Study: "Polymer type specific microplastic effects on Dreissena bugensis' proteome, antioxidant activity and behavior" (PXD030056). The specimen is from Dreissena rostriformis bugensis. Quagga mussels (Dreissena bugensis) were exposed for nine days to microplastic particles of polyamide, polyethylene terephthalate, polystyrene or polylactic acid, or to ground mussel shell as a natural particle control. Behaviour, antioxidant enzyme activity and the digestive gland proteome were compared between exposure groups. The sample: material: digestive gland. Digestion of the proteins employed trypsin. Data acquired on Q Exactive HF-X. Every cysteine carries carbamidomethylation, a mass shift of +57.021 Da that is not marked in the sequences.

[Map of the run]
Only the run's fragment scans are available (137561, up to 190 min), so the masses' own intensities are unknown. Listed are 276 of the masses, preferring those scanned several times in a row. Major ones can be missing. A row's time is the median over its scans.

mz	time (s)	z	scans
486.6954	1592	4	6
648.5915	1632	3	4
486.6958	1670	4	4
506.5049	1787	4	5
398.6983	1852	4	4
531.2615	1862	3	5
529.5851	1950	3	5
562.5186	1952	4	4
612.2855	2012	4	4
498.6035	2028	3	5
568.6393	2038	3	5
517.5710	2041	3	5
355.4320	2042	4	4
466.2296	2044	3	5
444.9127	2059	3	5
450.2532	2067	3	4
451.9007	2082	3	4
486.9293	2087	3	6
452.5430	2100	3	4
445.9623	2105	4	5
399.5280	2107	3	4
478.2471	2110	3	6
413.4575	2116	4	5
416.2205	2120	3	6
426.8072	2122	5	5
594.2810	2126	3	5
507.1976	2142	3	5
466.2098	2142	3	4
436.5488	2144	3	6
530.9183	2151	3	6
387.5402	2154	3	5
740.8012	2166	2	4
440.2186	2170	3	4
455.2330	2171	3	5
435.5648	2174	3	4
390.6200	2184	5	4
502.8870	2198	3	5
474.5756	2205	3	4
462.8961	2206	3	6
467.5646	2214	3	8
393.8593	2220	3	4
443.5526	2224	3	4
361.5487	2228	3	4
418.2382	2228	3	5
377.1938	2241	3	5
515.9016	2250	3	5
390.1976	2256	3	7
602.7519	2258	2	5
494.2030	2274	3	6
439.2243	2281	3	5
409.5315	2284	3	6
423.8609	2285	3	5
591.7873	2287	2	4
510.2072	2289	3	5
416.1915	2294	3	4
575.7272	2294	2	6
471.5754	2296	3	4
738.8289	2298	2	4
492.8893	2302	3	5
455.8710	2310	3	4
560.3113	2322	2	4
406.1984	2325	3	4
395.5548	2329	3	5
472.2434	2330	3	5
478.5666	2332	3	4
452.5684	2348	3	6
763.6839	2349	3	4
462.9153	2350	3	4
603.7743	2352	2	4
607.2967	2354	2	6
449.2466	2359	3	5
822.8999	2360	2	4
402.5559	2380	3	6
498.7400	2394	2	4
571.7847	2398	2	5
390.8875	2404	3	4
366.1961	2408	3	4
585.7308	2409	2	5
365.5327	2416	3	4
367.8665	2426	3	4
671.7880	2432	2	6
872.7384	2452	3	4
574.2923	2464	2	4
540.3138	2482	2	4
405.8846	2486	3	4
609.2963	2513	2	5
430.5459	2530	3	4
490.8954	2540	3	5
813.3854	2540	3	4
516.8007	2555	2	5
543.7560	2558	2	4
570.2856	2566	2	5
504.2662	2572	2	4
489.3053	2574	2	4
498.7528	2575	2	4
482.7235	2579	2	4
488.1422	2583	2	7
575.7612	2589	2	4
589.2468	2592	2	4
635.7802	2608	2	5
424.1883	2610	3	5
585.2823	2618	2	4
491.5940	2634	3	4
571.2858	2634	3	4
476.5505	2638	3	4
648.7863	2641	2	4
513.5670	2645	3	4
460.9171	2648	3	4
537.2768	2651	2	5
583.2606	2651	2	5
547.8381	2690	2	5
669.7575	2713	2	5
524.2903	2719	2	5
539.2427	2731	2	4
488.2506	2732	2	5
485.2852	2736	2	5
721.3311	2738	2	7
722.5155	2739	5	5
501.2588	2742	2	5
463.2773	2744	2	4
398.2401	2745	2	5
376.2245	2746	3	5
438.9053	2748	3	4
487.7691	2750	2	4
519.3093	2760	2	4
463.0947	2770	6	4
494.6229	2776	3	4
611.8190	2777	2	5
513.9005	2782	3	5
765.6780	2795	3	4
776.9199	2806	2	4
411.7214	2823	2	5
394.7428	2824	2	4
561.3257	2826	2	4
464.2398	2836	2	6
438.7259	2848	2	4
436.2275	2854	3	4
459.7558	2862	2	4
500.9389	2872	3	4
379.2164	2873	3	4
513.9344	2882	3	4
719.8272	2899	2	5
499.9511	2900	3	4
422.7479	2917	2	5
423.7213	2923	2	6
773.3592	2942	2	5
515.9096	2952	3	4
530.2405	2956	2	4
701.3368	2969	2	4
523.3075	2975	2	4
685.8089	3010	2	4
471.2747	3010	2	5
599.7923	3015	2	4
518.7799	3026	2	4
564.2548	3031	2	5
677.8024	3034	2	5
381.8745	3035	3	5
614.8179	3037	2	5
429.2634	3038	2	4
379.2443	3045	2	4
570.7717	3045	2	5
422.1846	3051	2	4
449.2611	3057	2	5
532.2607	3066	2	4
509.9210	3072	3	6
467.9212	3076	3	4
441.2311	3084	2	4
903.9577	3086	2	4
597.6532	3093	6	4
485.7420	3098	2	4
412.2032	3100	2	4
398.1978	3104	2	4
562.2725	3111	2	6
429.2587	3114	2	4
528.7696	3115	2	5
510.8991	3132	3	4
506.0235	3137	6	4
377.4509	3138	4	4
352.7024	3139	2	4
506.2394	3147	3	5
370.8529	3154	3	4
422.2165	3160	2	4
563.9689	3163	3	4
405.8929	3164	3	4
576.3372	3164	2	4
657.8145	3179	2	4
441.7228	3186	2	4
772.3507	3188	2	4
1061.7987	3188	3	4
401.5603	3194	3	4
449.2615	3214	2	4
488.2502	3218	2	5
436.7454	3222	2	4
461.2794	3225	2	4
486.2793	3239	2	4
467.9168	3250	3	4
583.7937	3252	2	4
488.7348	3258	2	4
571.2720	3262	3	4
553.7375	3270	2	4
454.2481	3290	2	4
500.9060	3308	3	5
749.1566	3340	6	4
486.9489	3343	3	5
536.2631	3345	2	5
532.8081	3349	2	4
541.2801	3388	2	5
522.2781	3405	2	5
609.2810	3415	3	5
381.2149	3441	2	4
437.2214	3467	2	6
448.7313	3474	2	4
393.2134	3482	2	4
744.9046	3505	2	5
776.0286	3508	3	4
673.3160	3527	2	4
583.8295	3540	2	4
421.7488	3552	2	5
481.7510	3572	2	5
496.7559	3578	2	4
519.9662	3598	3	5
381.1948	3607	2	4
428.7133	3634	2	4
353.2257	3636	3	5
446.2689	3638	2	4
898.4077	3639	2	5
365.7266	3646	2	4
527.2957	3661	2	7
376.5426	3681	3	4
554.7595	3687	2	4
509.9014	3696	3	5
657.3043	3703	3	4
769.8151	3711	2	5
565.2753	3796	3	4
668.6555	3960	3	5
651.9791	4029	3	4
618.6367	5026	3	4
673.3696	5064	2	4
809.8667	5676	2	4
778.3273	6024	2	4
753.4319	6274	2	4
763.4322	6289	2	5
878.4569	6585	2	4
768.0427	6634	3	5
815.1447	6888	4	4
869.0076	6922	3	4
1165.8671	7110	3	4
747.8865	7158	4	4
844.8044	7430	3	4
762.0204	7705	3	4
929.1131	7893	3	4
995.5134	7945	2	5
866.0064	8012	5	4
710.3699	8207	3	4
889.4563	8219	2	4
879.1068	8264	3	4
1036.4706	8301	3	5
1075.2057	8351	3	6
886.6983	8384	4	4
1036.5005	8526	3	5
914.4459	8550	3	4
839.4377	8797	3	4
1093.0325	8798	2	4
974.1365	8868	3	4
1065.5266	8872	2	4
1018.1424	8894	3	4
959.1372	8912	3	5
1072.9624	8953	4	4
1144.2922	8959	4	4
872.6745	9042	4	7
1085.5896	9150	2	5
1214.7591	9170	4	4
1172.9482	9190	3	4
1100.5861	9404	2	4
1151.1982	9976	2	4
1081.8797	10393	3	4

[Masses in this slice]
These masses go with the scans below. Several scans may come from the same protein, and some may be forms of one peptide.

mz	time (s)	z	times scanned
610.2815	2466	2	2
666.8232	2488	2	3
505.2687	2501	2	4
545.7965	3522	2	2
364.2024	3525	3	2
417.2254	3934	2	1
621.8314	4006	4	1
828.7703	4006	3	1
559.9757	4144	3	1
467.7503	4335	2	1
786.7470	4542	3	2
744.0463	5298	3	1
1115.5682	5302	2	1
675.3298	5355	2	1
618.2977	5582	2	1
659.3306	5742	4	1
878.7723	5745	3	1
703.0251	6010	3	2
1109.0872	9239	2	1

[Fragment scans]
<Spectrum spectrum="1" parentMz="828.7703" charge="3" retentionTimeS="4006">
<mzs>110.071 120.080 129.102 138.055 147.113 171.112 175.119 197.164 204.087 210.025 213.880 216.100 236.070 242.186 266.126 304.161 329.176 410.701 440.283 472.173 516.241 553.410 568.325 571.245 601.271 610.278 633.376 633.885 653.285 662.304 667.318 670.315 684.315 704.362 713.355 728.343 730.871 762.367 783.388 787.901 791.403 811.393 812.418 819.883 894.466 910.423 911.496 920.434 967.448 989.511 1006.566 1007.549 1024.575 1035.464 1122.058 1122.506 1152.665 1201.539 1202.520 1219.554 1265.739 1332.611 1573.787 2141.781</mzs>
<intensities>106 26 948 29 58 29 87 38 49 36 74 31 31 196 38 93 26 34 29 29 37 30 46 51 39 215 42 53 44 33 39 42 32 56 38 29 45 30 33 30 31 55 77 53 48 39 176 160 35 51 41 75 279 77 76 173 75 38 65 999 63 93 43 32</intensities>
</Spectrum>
Peptide matches:
1. IKNENNVVIKIPSDSENSNTIR, 0.98
What each peak is:
1219.554: y11
1024.575: b9
610.278: y11(2+)
242.186: b2
911.496: b8
1122.506: y10
920.434: y8
1332.611: y12
175.119: y1
1035.464: y9
812.418: b7
1122.058: y20(2+)
1007.549: b9-NH3
1152.665: b10
1202.520: y11-NH3
1265.739: b11
704.362: y6
894.466: b8-NH3
568.325: b10-NH3(2+)
730.871: y13(2+)
1573.787: y14
633.376: b11(2+)
1006.566: b9-H2O
601.271: y11-H2O(2+)
1201.539: y11-H2O
713.355: b6
472.173: int NENN

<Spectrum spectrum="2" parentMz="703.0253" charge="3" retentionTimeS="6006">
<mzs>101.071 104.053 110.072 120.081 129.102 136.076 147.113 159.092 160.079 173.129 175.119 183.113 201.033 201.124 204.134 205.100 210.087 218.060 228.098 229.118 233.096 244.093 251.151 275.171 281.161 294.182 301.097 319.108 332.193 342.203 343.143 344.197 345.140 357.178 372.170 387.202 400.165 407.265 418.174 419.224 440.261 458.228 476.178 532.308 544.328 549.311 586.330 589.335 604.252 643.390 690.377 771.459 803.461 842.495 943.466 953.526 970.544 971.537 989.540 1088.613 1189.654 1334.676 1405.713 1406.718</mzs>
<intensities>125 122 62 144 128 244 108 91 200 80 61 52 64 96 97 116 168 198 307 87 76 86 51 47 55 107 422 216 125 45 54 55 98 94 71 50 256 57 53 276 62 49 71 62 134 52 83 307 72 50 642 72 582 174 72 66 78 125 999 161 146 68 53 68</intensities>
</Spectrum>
Peptide matches:
1. MTQDLIASNYQAQVHIFK, 0.99
What each peak is:
136.076: imm. Y
842.495: y7
120.081: imm. F
544.328: y4
129.102: y1-H2O
101.071: imm. Q
104.053: imm. M
205.100: a2
147.113: y1
294.182: y2
345.140: int TQD
204.134: y3(2+)
357.178: int QDL
970.544: y8
233.096: b2
771.459: y6
476.178: b4
1334.676: y11
1406.718: y12 M+1
953.526: y8-NH3
110.072: imm. H
407.265: y3
343.143: b3-H2O
1405.713: y12
643.390: y5
458.228: int TQDL
342.203: int DLI
Likely also present: GCTVWLTGLSGAGK, charge 2, m/z 703.86; its peaks: b2 218.060, y3 275.171, b3 319.108, y4 332.193, b4 418.174, y5 419.224, y6 532.308, b5 604.252, y8 690.377, y9 803.461, y10 989.540, y11 1088.613, y12 1189.654

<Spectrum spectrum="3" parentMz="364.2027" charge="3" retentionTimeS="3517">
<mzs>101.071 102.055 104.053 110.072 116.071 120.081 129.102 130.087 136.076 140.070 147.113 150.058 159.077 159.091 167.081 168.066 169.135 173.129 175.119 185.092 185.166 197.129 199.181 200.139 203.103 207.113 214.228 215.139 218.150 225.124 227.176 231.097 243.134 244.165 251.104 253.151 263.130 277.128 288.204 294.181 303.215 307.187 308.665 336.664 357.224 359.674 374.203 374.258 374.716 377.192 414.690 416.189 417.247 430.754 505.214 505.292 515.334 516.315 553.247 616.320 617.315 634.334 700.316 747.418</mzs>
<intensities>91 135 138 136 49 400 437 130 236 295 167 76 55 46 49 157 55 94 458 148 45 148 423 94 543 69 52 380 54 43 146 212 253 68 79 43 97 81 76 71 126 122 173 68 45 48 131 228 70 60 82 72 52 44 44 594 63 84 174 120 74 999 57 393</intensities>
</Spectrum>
Peptide matches:
1. TELLEMAKR, 0.99
What each peak is:
634.334: y5
505.292: y4
203.103: a2
175.119: y1
199.181: int LL-CO
747.418: y6
215.139: int EL-CO
243.134: int EL
231.097: b2
308.665: y5-H2O(2+)
227.176: int LL
104.053: imm. M
102.055: imm. E
303.215: y2
616.320: y5-H2O
200.139: int AK
357.224: y3-NH3
430.754: y7(2+)
225.124: int EL-H2O
253.151: y4(2+)

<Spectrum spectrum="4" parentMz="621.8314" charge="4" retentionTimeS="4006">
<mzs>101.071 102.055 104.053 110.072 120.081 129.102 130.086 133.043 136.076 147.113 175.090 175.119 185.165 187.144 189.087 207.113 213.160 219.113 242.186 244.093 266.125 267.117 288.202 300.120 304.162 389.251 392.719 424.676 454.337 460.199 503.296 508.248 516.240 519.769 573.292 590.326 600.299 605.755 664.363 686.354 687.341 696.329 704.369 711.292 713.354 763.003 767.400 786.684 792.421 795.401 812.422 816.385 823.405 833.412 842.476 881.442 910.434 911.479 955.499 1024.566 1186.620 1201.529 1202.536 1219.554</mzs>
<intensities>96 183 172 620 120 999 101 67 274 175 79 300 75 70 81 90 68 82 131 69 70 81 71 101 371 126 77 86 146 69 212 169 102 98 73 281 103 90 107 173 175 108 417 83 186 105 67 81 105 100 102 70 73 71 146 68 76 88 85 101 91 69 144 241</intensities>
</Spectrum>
The same neutral mass as scan 1, in a different charge state and at about the same time. Recurring here: that scan's b2, b6, b7, b9, y1, y6 and y11.
Peptide matches:
1. IKNENNVVIKIPSDSENSNTIR, 0.98
What each peak is:
704.369: y6
175.119: y1
590.326: y5
1219.554: y11
503.296: y4
713.354: b6
102.055: imm. E
687.341: y6-NH3
686.354: y6-H2O
454.337: int VIKI
1202.536: y11-NH3
242.186: b2
389.251: y3
696.329: b6-NH3
812.422: b7
1024.566: b9
300.120: int PSD
795.401: b7-NH3
573.292: y5-NH3
288.202: y2
833.412: y7
816.385: y7-NH3
Likely also present: HQADVCHAYQILHSHGIPDER, charge 4, m/z 621.55; its peaks: b2 266.125, y2 304.162, y4 516.240, b6 711.292, y7 823.405, y8 910.434

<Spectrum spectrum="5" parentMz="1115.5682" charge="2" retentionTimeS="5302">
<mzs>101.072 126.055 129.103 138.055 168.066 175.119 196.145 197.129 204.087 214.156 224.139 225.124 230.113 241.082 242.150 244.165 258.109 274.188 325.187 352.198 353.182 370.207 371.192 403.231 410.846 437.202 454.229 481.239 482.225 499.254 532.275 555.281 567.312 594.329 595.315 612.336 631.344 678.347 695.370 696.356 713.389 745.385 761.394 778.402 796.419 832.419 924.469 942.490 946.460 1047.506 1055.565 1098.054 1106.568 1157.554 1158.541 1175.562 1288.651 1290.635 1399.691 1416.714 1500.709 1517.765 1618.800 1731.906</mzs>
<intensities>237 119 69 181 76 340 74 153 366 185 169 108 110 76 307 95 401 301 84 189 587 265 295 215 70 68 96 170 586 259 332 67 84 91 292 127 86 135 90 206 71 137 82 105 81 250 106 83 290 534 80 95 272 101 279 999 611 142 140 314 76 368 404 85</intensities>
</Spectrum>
Peptide matches:
1. QLQELTTQIQTNSNVEEVR, 0.99
What each peak is:
1175.562: y10
1288.651: y11
353.182: b3-NH3
482.225: b4-NH3
1047.506: y9
1618.800: y14
258.109: int QE
1517.765: y13
175.119: y1
532.275: y4
1416.714: y12
242.150: b2
274.188: y2
371.192: int LQE
595.315: b5-NH3
946.460: y8
1158.541: y10-NH3
1106.568: p-H2O(2+)
370.207: b3
499.254: b4
832.419: y7
101.072: a1
403.231: y3
696.356: b6-NH3
352.198: b3-H2O
214.156: a2
481.239: b4-H2O
224.139: b2-H2O
1399.691: y12-NH3
745.385: y6
612.336: b5
230.113: int TQ
225.124: b2-NH3
924.469: b8-H2O
1157.554: y10-H2O
594.329: b5-H2O
695.370: b6-H2O
631.344: y5
1731.906: y15
942.490: b8
796.419: b7-H2O
1055.565: b9
1500.709: y13-NH3
713.389: b6

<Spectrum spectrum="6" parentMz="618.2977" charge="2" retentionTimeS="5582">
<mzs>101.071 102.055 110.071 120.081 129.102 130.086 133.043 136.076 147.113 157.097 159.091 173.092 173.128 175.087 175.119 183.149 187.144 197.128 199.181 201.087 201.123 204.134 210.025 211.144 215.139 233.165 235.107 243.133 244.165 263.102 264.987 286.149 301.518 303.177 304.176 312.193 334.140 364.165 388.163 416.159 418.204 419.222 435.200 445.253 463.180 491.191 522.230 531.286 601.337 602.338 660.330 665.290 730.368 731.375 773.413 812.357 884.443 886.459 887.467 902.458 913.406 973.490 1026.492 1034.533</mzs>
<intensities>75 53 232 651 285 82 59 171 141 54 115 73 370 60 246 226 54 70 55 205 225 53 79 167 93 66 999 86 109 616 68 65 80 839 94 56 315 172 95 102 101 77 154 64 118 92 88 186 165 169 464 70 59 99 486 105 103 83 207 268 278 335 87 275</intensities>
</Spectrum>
Peptide matches:
1. DFAEIEIDQR, 0.99
What each peak is:
235.107: a2
303.177: y2
120.081: imm. F
263.102: b2
773.413: y6
660.330: y5
973.490: y8
334.140: b3
902.458: y7
175.119: y1
201.087: int AE
531.286: y4
463.180: b4
884.443: y7-H2O
418.204: y3
215.139: int EI-CO
243.133: int EI
101.071: imm. Q
173.092: int AE-CO
286.149: y2-NH3
102.055: imm. E

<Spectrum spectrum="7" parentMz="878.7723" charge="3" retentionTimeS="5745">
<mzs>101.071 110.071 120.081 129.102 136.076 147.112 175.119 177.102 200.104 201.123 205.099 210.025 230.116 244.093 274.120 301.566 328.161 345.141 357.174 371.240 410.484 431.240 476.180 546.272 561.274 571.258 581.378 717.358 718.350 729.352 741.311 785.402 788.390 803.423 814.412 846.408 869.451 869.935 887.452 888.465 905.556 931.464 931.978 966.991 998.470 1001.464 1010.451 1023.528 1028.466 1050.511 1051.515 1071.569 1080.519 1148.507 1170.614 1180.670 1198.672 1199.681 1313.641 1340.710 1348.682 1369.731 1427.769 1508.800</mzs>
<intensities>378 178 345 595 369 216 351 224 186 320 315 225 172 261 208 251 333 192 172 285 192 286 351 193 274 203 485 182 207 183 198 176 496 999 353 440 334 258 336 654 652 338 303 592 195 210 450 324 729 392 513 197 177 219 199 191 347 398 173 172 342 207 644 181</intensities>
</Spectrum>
Relative to scan 2, the neutral mass is about 527.24 Da heavier. Shared peaks include scan 2's b4 and y1. Shifted by that mass: that scan's y4 to 1071.569 (y8 here), y7 to 1369.731 (y11 here).
Peptide matches:
1. MTQDLIASNYQAQVHIFKDFHK, 0.90
What each peak is:
803.423: y6-H2O
129.102: y1-H2O
966.991: y16(2+)
101.071: imm. Q
136.076: imm. Y
476.180: b4
120.081: imm. F
931.464: y15(2+)
328.161: int QAQ
1023.528: y17(2+)
205.099: a2
431.240: y3
147.112: y1
1369.731: y11
571.258: b5-H2O
1071.569: y8
546.272: y4
345.141: int TQD
110.071: imm. H
357.174: int QDL

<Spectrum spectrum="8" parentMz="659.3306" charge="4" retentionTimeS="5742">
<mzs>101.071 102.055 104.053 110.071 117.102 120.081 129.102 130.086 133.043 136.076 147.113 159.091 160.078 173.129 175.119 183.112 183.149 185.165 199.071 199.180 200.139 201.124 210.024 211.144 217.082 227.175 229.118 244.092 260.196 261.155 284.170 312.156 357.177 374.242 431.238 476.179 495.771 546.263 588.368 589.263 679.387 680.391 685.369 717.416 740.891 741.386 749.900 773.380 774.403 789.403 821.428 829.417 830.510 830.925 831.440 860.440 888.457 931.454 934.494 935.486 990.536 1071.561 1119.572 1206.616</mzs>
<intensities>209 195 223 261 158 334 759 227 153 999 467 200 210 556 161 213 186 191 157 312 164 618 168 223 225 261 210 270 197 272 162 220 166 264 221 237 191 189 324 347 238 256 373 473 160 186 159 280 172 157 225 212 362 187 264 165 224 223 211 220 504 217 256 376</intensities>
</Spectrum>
The same neutral mass as scan 7, at another charge and at about the same time. Recurring here: that scan's b4, y1, y3, y4, y8 and y15(2+).
Peptide matches:
1. MTQDLIASNYQAQVHIFKDFHK, 0.99
What each peak is:
136.076: imm. Y
129.102: y1-H2O
147.113: y1
685.369: y11(2+)
589.263: b5
120.081: imm. F
773.380: b7
110.071: imm. H
476.179: b4
130.086: y1-NH3
821.428: y6
104.053: imm. M
931.454: y15(2+)
431.238: y3
1071.561: y8
934.494: y7
101.071: imm. Q
546.263: y4
830.925: y13(2+)
741.386: y12-NH3(2+) M+1
357.177: int QDL
284.170: y2
740.891: y12-NH3(2+)

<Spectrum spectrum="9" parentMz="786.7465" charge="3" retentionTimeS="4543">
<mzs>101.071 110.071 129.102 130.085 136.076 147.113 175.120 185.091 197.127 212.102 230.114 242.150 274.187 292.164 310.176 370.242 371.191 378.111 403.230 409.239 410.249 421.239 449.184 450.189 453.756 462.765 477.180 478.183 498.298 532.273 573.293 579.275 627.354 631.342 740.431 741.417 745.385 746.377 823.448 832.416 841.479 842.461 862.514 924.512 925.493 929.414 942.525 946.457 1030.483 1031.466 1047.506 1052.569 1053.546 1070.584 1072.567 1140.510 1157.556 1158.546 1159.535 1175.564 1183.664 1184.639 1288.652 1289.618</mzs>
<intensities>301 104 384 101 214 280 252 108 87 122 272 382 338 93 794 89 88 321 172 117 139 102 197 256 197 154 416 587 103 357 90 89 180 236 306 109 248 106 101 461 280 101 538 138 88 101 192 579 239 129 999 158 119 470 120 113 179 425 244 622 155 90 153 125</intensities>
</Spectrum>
Compared with scan 5, the neutral mass is about 128.10 Da heavier. Recurring here: that scan's y4, y5, y6, y7, y8, y9, y10 and y11. Shifted by that mass: that scan's b2 to 370.242 (b3 here), b3 to 498.298 (b4 here), b4 to 627.354 (b5 here), b5 to 740.431 (b6 here), b6 to 841.479 (b7 here).
Peptide matches:
1. KQLQELTTQIQTNSNVEEVR, 0.99
What each peak is:
1047.506: y9
1175.564: y10
946.457: y8
1070.584: b9
832.416: y7
1158.546: y10-NH3
242.150: int QL
532.273: y4
274.187: y2
740.431: b6
101.071: imm. Q
841.479: b7
230.114: int TQ
175.120: y1
745.385: y6
1030.483: y9-NH3
631.342: y5
942.525: b8
627.354: b5
1157.556: y10-H2O
403.230: y3
1052.569: b9-H2O
1183.664: b10
462.765: b8-H2O(2+)
1288.652: y11
924.512: b8-H2O
212.102: int TQ-H2O
1053.546: b9-NH3
498.298: b4
421.239: b7(2+)
579.275: y10-H2O(2+)
370.242: b3
925.493: b8-NH3
371.191: int LQE

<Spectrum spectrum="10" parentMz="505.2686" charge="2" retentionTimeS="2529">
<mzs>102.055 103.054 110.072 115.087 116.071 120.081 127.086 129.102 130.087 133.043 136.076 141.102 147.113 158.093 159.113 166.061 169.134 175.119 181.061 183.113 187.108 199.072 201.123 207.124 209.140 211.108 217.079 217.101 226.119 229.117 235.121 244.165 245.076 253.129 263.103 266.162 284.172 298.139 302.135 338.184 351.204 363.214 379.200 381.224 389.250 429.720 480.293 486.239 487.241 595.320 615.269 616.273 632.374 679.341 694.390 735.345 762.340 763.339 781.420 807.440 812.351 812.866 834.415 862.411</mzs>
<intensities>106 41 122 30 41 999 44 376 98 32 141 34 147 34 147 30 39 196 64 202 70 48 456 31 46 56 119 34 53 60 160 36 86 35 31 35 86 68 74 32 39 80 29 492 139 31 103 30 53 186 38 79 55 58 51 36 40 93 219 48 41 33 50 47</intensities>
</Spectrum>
Peptide matches:
1. EVSVDVPHK, 0.99
What each peak is:
381.224: y3
201.123: a2
129.102: y1-H2O
781.420: y7
595.320: y5
147.113: y1
110.072: imm. H
102.055: a1
480.293: y4
130.087: y1-NH3
284.172: y2
363.214: y3-H2O
302.135: int SVD
298.139: b3-H2O
229.117: b2
211.108: b2-H2O
694.390: y6
266.162: y2-H2O

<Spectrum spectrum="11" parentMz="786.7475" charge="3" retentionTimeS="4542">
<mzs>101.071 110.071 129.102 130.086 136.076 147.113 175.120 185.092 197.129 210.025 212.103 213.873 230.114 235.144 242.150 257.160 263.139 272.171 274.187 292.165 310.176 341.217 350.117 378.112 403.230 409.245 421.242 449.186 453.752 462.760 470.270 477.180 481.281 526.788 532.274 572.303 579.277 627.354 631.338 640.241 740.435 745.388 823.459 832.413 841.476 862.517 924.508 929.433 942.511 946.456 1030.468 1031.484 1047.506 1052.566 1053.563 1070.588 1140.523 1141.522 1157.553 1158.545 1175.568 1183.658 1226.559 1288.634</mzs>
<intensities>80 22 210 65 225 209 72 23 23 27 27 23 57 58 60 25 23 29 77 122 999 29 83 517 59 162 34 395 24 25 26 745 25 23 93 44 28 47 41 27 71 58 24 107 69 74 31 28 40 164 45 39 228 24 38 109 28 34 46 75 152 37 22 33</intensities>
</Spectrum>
The same precursor as scan 9 and at about the same time. Shared peaks include scan 9's y4, y5, y6, y7, y8, y9, y10 and y11.
Peptide matches:
1. KQLQELTTQIQTNSNVEEVR, 0.99
What each peak is:
1047.506: y9
946.456: y8
1175.568: y10
1070.588: b9
832.413: y7
532.274: y4
101.071: imm. Q
274.187: y2
1158.545: y10-NH3
175.120: y1
740.435: b6
841.476: b7
403.230: y3
745.388: y6
627.354: b5
1157.553: y10-H2O
1030.468: y9-NH3
631.338: y5
942.511: b8
1053.563: b9-NH3
1183.658: b10
421.242: b7(2+)
1288.634: y11
924.508: b8-H2O
929.433: y8-NH3
579.277: y10-H2O(2+)
462.760: b8-H2O(2+)
257.160: b2
481.281: b4-NH3
823.459: b7-H2O
1052.566: b9-H2O
526.788: b9-H2O(2+)

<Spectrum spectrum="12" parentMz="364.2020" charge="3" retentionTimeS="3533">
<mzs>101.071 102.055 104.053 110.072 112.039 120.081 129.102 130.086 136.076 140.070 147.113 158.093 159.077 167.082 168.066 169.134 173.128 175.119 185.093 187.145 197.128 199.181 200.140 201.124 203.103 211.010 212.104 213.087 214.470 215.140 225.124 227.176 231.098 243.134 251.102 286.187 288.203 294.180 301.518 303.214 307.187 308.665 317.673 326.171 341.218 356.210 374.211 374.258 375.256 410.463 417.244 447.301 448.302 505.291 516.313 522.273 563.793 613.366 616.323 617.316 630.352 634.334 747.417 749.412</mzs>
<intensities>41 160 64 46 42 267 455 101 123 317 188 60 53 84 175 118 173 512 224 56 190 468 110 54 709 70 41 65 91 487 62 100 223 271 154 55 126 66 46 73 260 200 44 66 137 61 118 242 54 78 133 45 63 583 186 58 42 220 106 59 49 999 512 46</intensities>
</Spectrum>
Same precursor as scan 3 and at about the same time. Shared peaks include scan 3's b2, y1, y2, y4, y5 and y6.
Peptide matches:
1. TELLEMAKR, 0.99
What each peak is:
634.334: y5
203.103: a2
505.291: y4
747.417: y6
175.119: y1
215.140: int EL-CO
199.181: int LL-CO
243.134: int EL
231.098: b2
308.665: y5-H2O(2+)
102.055: imm. E
374.211: y6(2+)
200.140: int AK
616.323: y5-H2O
227.176: int LL
303.214: y2
326.171: b3-H2O
213.087: b2-H2O
104.053: imm. M
225.124: int EL-H2O
158.093: y1-NH3
286.187: y2-NH3
317.673: y5(2+)

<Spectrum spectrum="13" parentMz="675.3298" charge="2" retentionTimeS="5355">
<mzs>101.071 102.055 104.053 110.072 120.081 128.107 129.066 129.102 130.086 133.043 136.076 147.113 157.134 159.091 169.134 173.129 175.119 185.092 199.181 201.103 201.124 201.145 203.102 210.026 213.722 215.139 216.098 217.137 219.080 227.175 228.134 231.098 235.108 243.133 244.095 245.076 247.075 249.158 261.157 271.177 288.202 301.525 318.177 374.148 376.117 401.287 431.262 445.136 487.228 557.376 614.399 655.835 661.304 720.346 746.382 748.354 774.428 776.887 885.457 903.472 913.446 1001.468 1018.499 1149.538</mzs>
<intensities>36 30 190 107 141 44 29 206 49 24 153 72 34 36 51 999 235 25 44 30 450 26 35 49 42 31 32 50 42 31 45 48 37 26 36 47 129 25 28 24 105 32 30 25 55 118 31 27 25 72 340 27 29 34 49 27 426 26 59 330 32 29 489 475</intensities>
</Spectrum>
Peptide matches:
1. SIMDECGGVIIR, 0.99
What each peak is:
173.129: a2
1018.499: y9
1149.538: y10
201.124: b2
774.428: y7
614.399: y6
903.472: y8
175.119: y1
104.053: imm. M
247.075: int MD
401.287: y3
288.202: y2
557.376: y5
885.457: y8-H2O
376.117: int MDE
245.076: int DE
199.181: int II-CO
219.080: int MD-CO
227.175: int II
102.055: imm. E
1001.468: y9-NH3
374.148: int CGGV
271.177: y2-NH3
133.043: imm. C(cam)

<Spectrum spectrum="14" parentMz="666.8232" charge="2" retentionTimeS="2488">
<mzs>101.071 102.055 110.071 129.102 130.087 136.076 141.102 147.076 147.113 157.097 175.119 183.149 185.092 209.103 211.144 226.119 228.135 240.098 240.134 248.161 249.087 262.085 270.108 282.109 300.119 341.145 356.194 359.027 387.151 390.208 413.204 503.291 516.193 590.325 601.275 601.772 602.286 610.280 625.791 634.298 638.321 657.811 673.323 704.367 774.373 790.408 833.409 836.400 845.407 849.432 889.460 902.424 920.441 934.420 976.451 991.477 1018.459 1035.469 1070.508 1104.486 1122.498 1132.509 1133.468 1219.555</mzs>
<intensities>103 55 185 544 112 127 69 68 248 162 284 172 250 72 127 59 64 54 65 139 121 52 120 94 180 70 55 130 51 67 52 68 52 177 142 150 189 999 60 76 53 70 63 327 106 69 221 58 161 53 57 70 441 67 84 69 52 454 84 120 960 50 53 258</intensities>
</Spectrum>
Against scan 1, this peptide measures about 1151.66 Da lighter. Shared peaks include that scan's y1, y6, y8, y9, y10, y11 and y11(2+).
Peptide matches:
1. IPSDSENSNTIR, 0.99
What each peak is:
610.280: y11(2+)
1122.498: y10
1035.469: y9
920.441: y8
704.367: y6
175.119: y1
1219.555: y11
185.092: int PS
833.409: y7
300.119: int PSD
590.325: y5
183.149: a2
157.097: int PS-CO
601.772: y11-NH3(2+)
601.275: y11-H2O(2+)
211.144: b2
1104.486: y10-H2O
282.109: int PSD-H2O
657.811: p-H2O(2+)
902.424: y8-H2O
503.291: y4
102.055: imm. E
413.204: b4
516.193: int PSDSE
387.151: int PSDS

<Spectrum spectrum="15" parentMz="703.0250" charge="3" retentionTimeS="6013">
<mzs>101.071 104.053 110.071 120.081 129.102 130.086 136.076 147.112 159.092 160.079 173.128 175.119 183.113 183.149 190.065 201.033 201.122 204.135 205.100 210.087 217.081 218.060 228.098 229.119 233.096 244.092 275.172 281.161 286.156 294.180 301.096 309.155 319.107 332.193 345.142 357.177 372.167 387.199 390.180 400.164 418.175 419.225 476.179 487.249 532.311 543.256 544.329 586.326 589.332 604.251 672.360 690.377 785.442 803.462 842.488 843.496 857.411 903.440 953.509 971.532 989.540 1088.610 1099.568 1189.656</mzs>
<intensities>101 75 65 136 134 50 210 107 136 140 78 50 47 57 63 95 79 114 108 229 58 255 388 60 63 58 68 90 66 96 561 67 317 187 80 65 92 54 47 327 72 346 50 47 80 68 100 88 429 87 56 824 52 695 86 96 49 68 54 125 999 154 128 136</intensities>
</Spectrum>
Same precursor as scan 2 and at about the same time. The peaks in common include that scan's b2, b4, y1, y2, y3(2+), y4 and y7.
Peptide matches:
1. MTQDLIASNYQAQVHIFK, 0.90
What each peak is:
136.076: imm. Y
120.081: imm. F
129.102: y1-H2O
204.135: y3(2+)
205.100: a2
147.112: y1
101.071: imm. Q
544.329: y4
294.180: y2
842.488: y7
104.053: imm. M
110.071: imm. H
233.096: b2
953.509: y8-NH3
130.086: y1-NH3
476.179: b4
Likely also present: GCTVWLTGLSGAGK, charge 2, m/z 703.86; its peaks: b2 218.060, y3 275.172, b3 319.107, y4 332.193, b4 418.175, y5 419.225, y6 532.311, y7 589.332, b5 604.251, y8 690.377, y9 803.462, y10 989.540, y11 1088.610, y12 1189.656

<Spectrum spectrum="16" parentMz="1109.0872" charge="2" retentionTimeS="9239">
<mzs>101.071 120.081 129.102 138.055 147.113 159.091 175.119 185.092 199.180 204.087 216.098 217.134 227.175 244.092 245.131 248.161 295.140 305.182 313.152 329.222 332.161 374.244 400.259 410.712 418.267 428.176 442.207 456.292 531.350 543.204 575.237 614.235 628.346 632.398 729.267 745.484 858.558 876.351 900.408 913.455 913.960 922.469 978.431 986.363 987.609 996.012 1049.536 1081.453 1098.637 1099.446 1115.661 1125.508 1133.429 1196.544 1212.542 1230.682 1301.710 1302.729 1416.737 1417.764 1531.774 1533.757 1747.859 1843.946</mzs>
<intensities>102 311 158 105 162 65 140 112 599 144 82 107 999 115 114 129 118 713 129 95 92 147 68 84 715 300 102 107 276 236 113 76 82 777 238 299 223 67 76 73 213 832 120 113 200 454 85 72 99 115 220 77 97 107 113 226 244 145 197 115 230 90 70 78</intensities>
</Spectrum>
Peptide matches:
1. IIFPSQDDADQELITIIGTK, 0.99
What each peak is:
227.175: b2
922.469: y17(2+)
632.398: y6
418.267: y4
305.182: y3
199.180: a2
996.012: y18(2+)
120.081: imm. F
428.176: int PSQD
745.484: y7
531.350: y5
1301.710: y12
543.204: int PSQDD
1531.774: y14
1230.682: y11
858.558: y8
1115.661: y10
913.960: y17-NH3(2+)
987.609: y9
1416.737: y13
147.113: y1
129.102: y1-H2O
374.244: b3
313.152: int PSQ
248.161: y2
295.140: int PSQ-H2O
244.092: int QD
245.131: int FP
1212.542: b11-H2O
185.092: int PS
217.134: int FP-CO
101.071: imm. Q
1098.637: y10-NH3
332.161: int FPS
216.098: int SQ
1843.946: y17
913.455: y17-H2O(2+)
400.259: y4-H2O

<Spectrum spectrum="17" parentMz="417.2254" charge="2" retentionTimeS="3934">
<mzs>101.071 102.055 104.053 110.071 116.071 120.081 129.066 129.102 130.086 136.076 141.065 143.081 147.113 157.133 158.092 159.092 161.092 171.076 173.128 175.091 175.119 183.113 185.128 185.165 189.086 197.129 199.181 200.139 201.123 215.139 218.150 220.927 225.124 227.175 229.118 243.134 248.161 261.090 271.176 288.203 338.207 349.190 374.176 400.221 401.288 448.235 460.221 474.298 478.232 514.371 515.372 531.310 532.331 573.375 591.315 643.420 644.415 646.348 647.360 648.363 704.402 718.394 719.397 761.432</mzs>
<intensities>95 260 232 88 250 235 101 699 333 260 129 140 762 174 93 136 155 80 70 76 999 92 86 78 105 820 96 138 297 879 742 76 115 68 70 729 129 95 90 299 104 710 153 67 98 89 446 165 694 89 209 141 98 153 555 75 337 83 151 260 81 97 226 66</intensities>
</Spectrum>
Peptide matches:
1. ELLEMAK, 0.99
What each peak is:
215.139: a2
147.113: y1
218.150: y2
243.134: b2
349.190: y3
129.102: y1-H2O
478.232: y4
591.315: y5
460.221: y4-H2O
130.086: y1-NH3
201.123: y2-NH3
102.055: a1
104.053: imm. M
374.176: int LEM
200.139: y2-H2O
225.124: b2-H2O
338.207: b3-H2O
199.181: int LL-CO
261.090: int EM
704.402: y6
227.175: int LL

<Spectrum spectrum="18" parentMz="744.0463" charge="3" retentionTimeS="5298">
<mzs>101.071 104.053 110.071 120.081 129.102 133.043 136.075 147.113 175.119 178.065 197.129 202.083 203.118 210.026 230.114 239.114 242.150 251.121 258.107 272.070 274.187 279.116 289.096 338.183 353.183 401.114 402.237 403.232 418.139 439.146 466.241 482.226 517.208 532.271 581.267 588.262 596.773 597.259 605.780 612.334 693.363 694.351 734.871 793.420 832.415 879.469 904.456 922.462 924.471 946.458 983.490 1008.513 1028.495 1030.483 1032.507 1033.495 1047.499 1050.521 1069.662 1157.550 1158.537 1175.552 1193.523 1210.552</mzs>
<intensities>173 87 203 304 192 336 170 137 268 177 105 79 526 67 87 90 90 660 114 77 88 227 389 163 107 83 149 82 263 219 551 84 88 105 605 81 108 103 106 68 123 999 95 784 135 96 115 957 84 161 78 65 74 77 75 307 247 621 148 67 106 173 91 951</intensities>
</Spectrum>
The same neutral mass as scan 5, at another charge and at about the same time. The peaks in common include scan 5's y1, y2, y3, y4, y7, y8, y9 and y10.
Peptide matches:
1. QLQELTTQIQTNSNVEEVR, 0.99
What each peak is:
922.462: y16-NH3(2+)
175.119: y1
1047.499: y9
101.071: a1
1175.552: y10
946.458: y8
832.415: y7
353.183: b3-NH3
1158.537: y10-NH3
532.271: y4
242.150: b2
274.187: y2
924.471: b8-H2O
482.226: b4-NH3
403.232: y3
1030.483: y9-NH3
612.334: b5
1157.550: y10-H2O

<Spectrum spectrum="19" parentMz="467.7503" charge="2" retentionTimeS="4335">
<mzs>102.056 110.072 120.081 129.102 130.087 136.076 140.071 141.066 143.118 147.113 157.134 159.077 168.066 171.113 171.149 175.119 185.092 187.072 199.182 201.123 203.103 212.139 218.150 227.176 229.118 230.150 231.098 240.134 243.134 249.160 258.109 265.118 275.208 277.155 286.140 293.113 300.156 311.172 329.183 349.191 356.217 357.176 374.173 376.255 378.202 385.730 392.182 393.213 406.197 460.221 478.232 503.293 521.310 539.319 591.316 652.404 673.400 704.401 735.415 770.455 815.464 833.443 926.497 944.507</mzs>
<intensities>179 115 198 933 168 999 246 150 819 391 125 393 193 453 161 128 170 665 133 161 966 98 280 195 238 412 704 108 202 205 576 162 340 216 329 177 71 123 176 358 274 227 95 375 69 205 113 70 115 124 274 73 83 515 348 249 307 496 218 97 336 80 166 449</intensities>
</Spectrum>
Compared with scan 17, this peptide measures about 101.05 Da heavier. Shared peaks include scan 17's y1, y2, y3, y4, y5 and y6.
Peptide matches:
1. TELLEMAK, 0.99
What each peak is:
203.103: a2
129.102: y1-H2O
231.098: b2
704.401: y6
147.113: y1
349.191: y3
591.316: y5
218.150: y2
356.217: int ELL
478.232: y4
102.056: imm. E
130.087: y1-NH3
201.123: y2-NH3
460.221: y4-H2O
374.173: int LEM
833.443: y7
Likely also present: VADAVEYLYTKK, charge 3, m/z 467.25; its peaks: b2 171.113, y2 275.208, b3 286.140, b4 357.176, y3 376.255, y4 539.319, y5 652.404, y6 815.464, y7 944.507

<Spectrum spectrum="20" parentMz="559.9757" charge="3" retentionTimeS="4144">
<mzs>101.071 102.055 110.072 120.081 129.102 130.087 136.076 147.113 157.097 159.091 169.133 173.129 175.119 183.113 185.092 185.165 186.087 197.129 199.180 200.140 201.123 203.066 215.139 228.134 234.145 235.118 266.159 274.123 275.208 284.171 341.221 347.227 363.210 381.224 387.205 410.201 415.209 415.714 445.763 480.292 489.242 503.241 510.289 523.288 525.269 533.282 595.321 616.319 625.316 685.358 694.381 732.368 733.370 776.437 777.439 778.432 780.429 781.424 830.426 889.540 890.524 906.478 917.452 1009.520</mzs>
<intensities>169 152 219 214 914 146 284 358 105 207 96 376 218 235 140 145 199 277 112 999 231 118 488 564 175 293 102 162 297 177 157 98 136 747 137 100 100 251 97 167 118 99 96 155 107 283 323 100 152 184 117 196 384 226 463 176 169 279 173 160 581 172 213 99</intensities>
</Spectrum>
Against scan 10, this peptide measures about 668.38 Da heavier. Recurring here: that scan's y1, y2, y3, y4, y5, y6 and y7.
Peptide matches:
1. ELANIKEVSVDVPHK, 0.99
What each peak is:
129.102: y1-H2O
381.224: y3
215.139: a2
147.113: y1
595.321: y5
781.424: y7
110.072: imm. H
284.171: y2
780.429: b7-H2O
480.292: y4
523.288: b5-H2O
102.055: a1
130.087: y1-NH3
694.381: y6
266.159: y2-H2O
410.201: b4-H2O
1009.520: y9

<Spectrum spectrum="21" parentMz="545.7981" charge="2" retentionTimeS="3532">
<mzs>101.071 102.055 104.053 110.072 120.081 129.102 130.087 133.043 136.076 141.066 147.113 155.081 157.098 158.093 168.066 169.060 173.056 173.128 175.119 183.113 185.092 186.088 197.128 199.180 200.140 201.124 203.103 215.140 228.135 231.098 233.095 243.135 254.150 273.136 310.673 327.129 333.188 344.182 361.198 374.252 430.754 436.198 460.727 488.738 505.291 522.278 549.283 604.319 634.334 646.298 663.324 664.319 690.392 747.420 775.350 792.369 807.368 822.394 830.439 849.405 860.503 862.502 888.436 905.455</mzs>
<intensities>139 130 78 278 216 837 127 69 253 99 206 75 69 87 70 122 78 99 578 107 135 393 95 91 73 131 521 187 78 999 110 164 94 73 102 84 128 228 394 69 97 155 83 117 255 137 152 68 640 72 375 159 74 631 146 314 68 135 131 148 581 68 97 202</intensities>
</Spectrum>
The same neutral mass as scan 12, at another charge and at about the same time. Recurring here: scan 12's b2, y1, y4, y5 and y6.
Peptide matches:
1. TELLEMAKR, 0.99
What each peak is:
231.098: b2
634.334: y5
747.420: y6
860.503: y7
175.119: y1
203.103: a2
505.291: y4
344.182: b3
102.055: imm. E
430.754: y7(2+)
158.093: y1-NH3
104.053: imm. M
374.252: y3

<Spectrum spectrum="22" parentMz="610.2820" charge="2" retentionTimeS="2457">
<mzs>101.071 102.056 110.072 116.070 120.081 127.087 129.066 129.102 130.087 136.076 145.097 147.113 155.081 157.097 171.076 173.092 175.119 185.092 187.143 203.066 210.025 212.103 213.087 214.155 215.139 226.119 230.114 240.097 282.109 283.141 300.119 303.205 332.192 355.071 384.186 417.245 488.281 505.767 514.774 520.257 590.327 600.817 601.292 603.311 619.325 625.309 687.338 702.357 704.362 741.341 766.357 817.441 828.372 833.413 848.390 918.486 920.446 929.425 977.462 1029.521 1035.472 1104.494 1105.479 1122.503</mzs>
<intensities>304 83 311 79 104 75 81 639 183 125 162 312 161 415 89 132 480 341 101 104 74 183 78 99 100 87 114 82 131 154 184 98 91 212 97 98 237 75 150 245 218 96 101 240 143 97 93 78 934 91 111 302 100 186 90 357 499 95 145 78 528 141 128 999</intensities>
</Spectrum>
Relative to scan 14, the neutral mass is about 113.08 Da lighter. Recurring here: that scan's y1, y5, y7, y8, y9 and y10. Moved by the same mass: that scan's b4 to 300.119 (b3 here).
Peptide matches:
1. PSDSENSNTIR, 0.99
What each peak is:
1122.503: y10
1035.472: y9
920.446: y8
175.119: y1
157.097: a2
185.092: b2
590.327: y5
833.413: y7
300.119: b3
1104.494: y10-H2O
282.109: b3-H2O
1105.479: y10-NH3
203.066: int SD
187.143: int TI-CO
215.139: int TI
687.338: y6-NH3
102.056: imm. E

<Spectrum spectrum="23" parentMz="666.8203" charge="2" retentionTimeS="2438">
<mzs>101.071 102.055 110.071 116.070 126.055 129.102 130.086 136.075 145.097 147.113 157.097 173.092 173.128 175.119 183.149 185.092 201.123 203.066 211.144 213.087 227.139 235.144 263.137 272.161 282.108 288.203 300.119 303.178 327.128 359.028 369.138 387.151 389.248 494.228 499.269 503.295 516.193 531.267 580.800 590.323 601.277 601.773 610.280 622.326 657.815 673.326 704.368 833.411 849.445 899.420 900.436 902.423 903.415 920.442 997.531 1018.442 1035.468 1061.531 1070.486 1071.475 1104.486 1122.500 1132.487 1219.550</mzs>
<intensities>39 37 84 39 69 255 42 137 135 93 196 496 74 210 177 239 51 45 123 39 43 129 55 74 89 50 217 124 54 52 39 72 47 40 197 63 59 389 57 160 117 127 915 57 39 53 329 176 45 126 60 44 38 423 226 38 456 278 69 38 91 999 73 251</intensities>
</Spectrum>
Same precursor as scan 14. Shared peaks include scan 14's y5, y6, y7, y8, y9, y10, y11 and y11(2+).
Peptide matches:
1. IPSDSENSNTIR, 0.99
What each peak is:
1122.500: y10
610.280: y11(2+)
1035.468: y9
920.442: y8
704.368: y6
1219.550: y11
185.092: int PS
300.119: int PSD
175.119: y1
157.097: int PS-CO
183.149: a2
833.411: y7
590.323: y5
601.773: y11-NH3(2+)
211.144: b2
601.277: y11-H2O(2+)
1104.486: y10-H2O
282.108: int PSD-H2O
387.151: int PSDS
503.295: y4
516.193: int PSDSE
288.203: y2
389.248: y3
203.066: int SD
902.423: y8-H2O
657.815: p-H2O(2+)
903.415: y8-NH3
1018.442: y9-NH3
102.055: imm. E

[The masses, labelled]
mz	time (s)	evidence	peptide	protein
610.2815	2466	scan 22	PSDSENSNTIR	K Homology domain-containing protein (A0A9D4H8G3)
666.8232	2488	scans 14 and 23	IPSDSENSNTIR	K Homology domain-containing protein (A0A9D4H8G3)
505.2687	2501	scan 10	EVSVDVPHK	K Homology domain-containing protein (A0A9D4H8G3)
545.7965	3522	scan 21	TELLEMAKR	K Homology domain-containing protein (A0A9D4H8G3)
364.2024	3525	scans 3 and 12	TELLEMAKR	K Homology domain-containing protein (A0A9D4H8G3)
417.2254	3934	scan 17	ELLEMAK	K Homology domain-containing protein (A0A9D4H8G3)
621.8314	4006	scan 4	IKNENNVVIKIPSDSENSNTIR	K Homology domain-containing protein (A0A9D4H8G3)
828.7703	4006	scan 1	IKNENNVVIKIPSDSENSNTIR	K Homology domain-containing protein (A0A9D4H8G3)
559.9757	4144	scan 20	ELANIKEVSVDVPHK	K Homology domain-containing protein (A0A9D4H8G3)
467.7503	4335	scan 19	TELLEMAK	K Homology domain-containing protein (A0A9D4H8G3)
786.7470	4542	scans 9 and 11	KQLQELTTQIQTNSNVEEVR	K Homology domain-containing protein (A0A9D4H8G3)
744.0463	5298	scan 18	QLQELTTQIQTNSNVEEVR	K Homology domain-containing protein (A0A9D4H8G3)
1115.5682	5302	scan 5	QLQELTTQIQTNSNVEEVR	K Homology domain-containing protein (A0A9D4H8G3)
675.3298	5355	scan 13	SIMDECGGVIIR	K Homology domain-containing protein (A0A9D4H8G3)
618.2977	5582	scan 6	DFAEIEIDQR	K Homology domain-containing protein (A0A9D4H8G3)
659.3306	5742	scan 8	MTQDLIASNYQAQVHIFKDFHK	K Homology domain-containing protein (A0A9D4H8G3)
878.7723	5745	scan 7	MTQDLIASNYQAQVHIFKDFHK	K Homology domain-containing protein (A0A9D4H8G3)
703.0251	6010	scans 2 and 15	MTQDLIASNYQAQVHIFK	K Homology domain-containing protein (A0A9D4H8G3)
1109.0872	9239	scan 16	IIFPSQDDADQELITIIGTK	K Homology domain-containing protein (A0A9D4H8G3)

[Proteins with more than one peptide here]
- Scans 1, 2, 3, 4, 5, 6, 7, 8, 9, 10, 11, 12, 13, 14, 15, 16, 17, 18, 19, 20, 21, 22 and 23: 15 peptides of K Homology domain-containing protein (DPMN_129122, A0A9D4H8G3, Dreissena polymorpha). These scans cover residues 358-367, 383-404, 417-425, 495-516, 571-585, 600-611, 636-655 and 683-702 of its 1188 residues.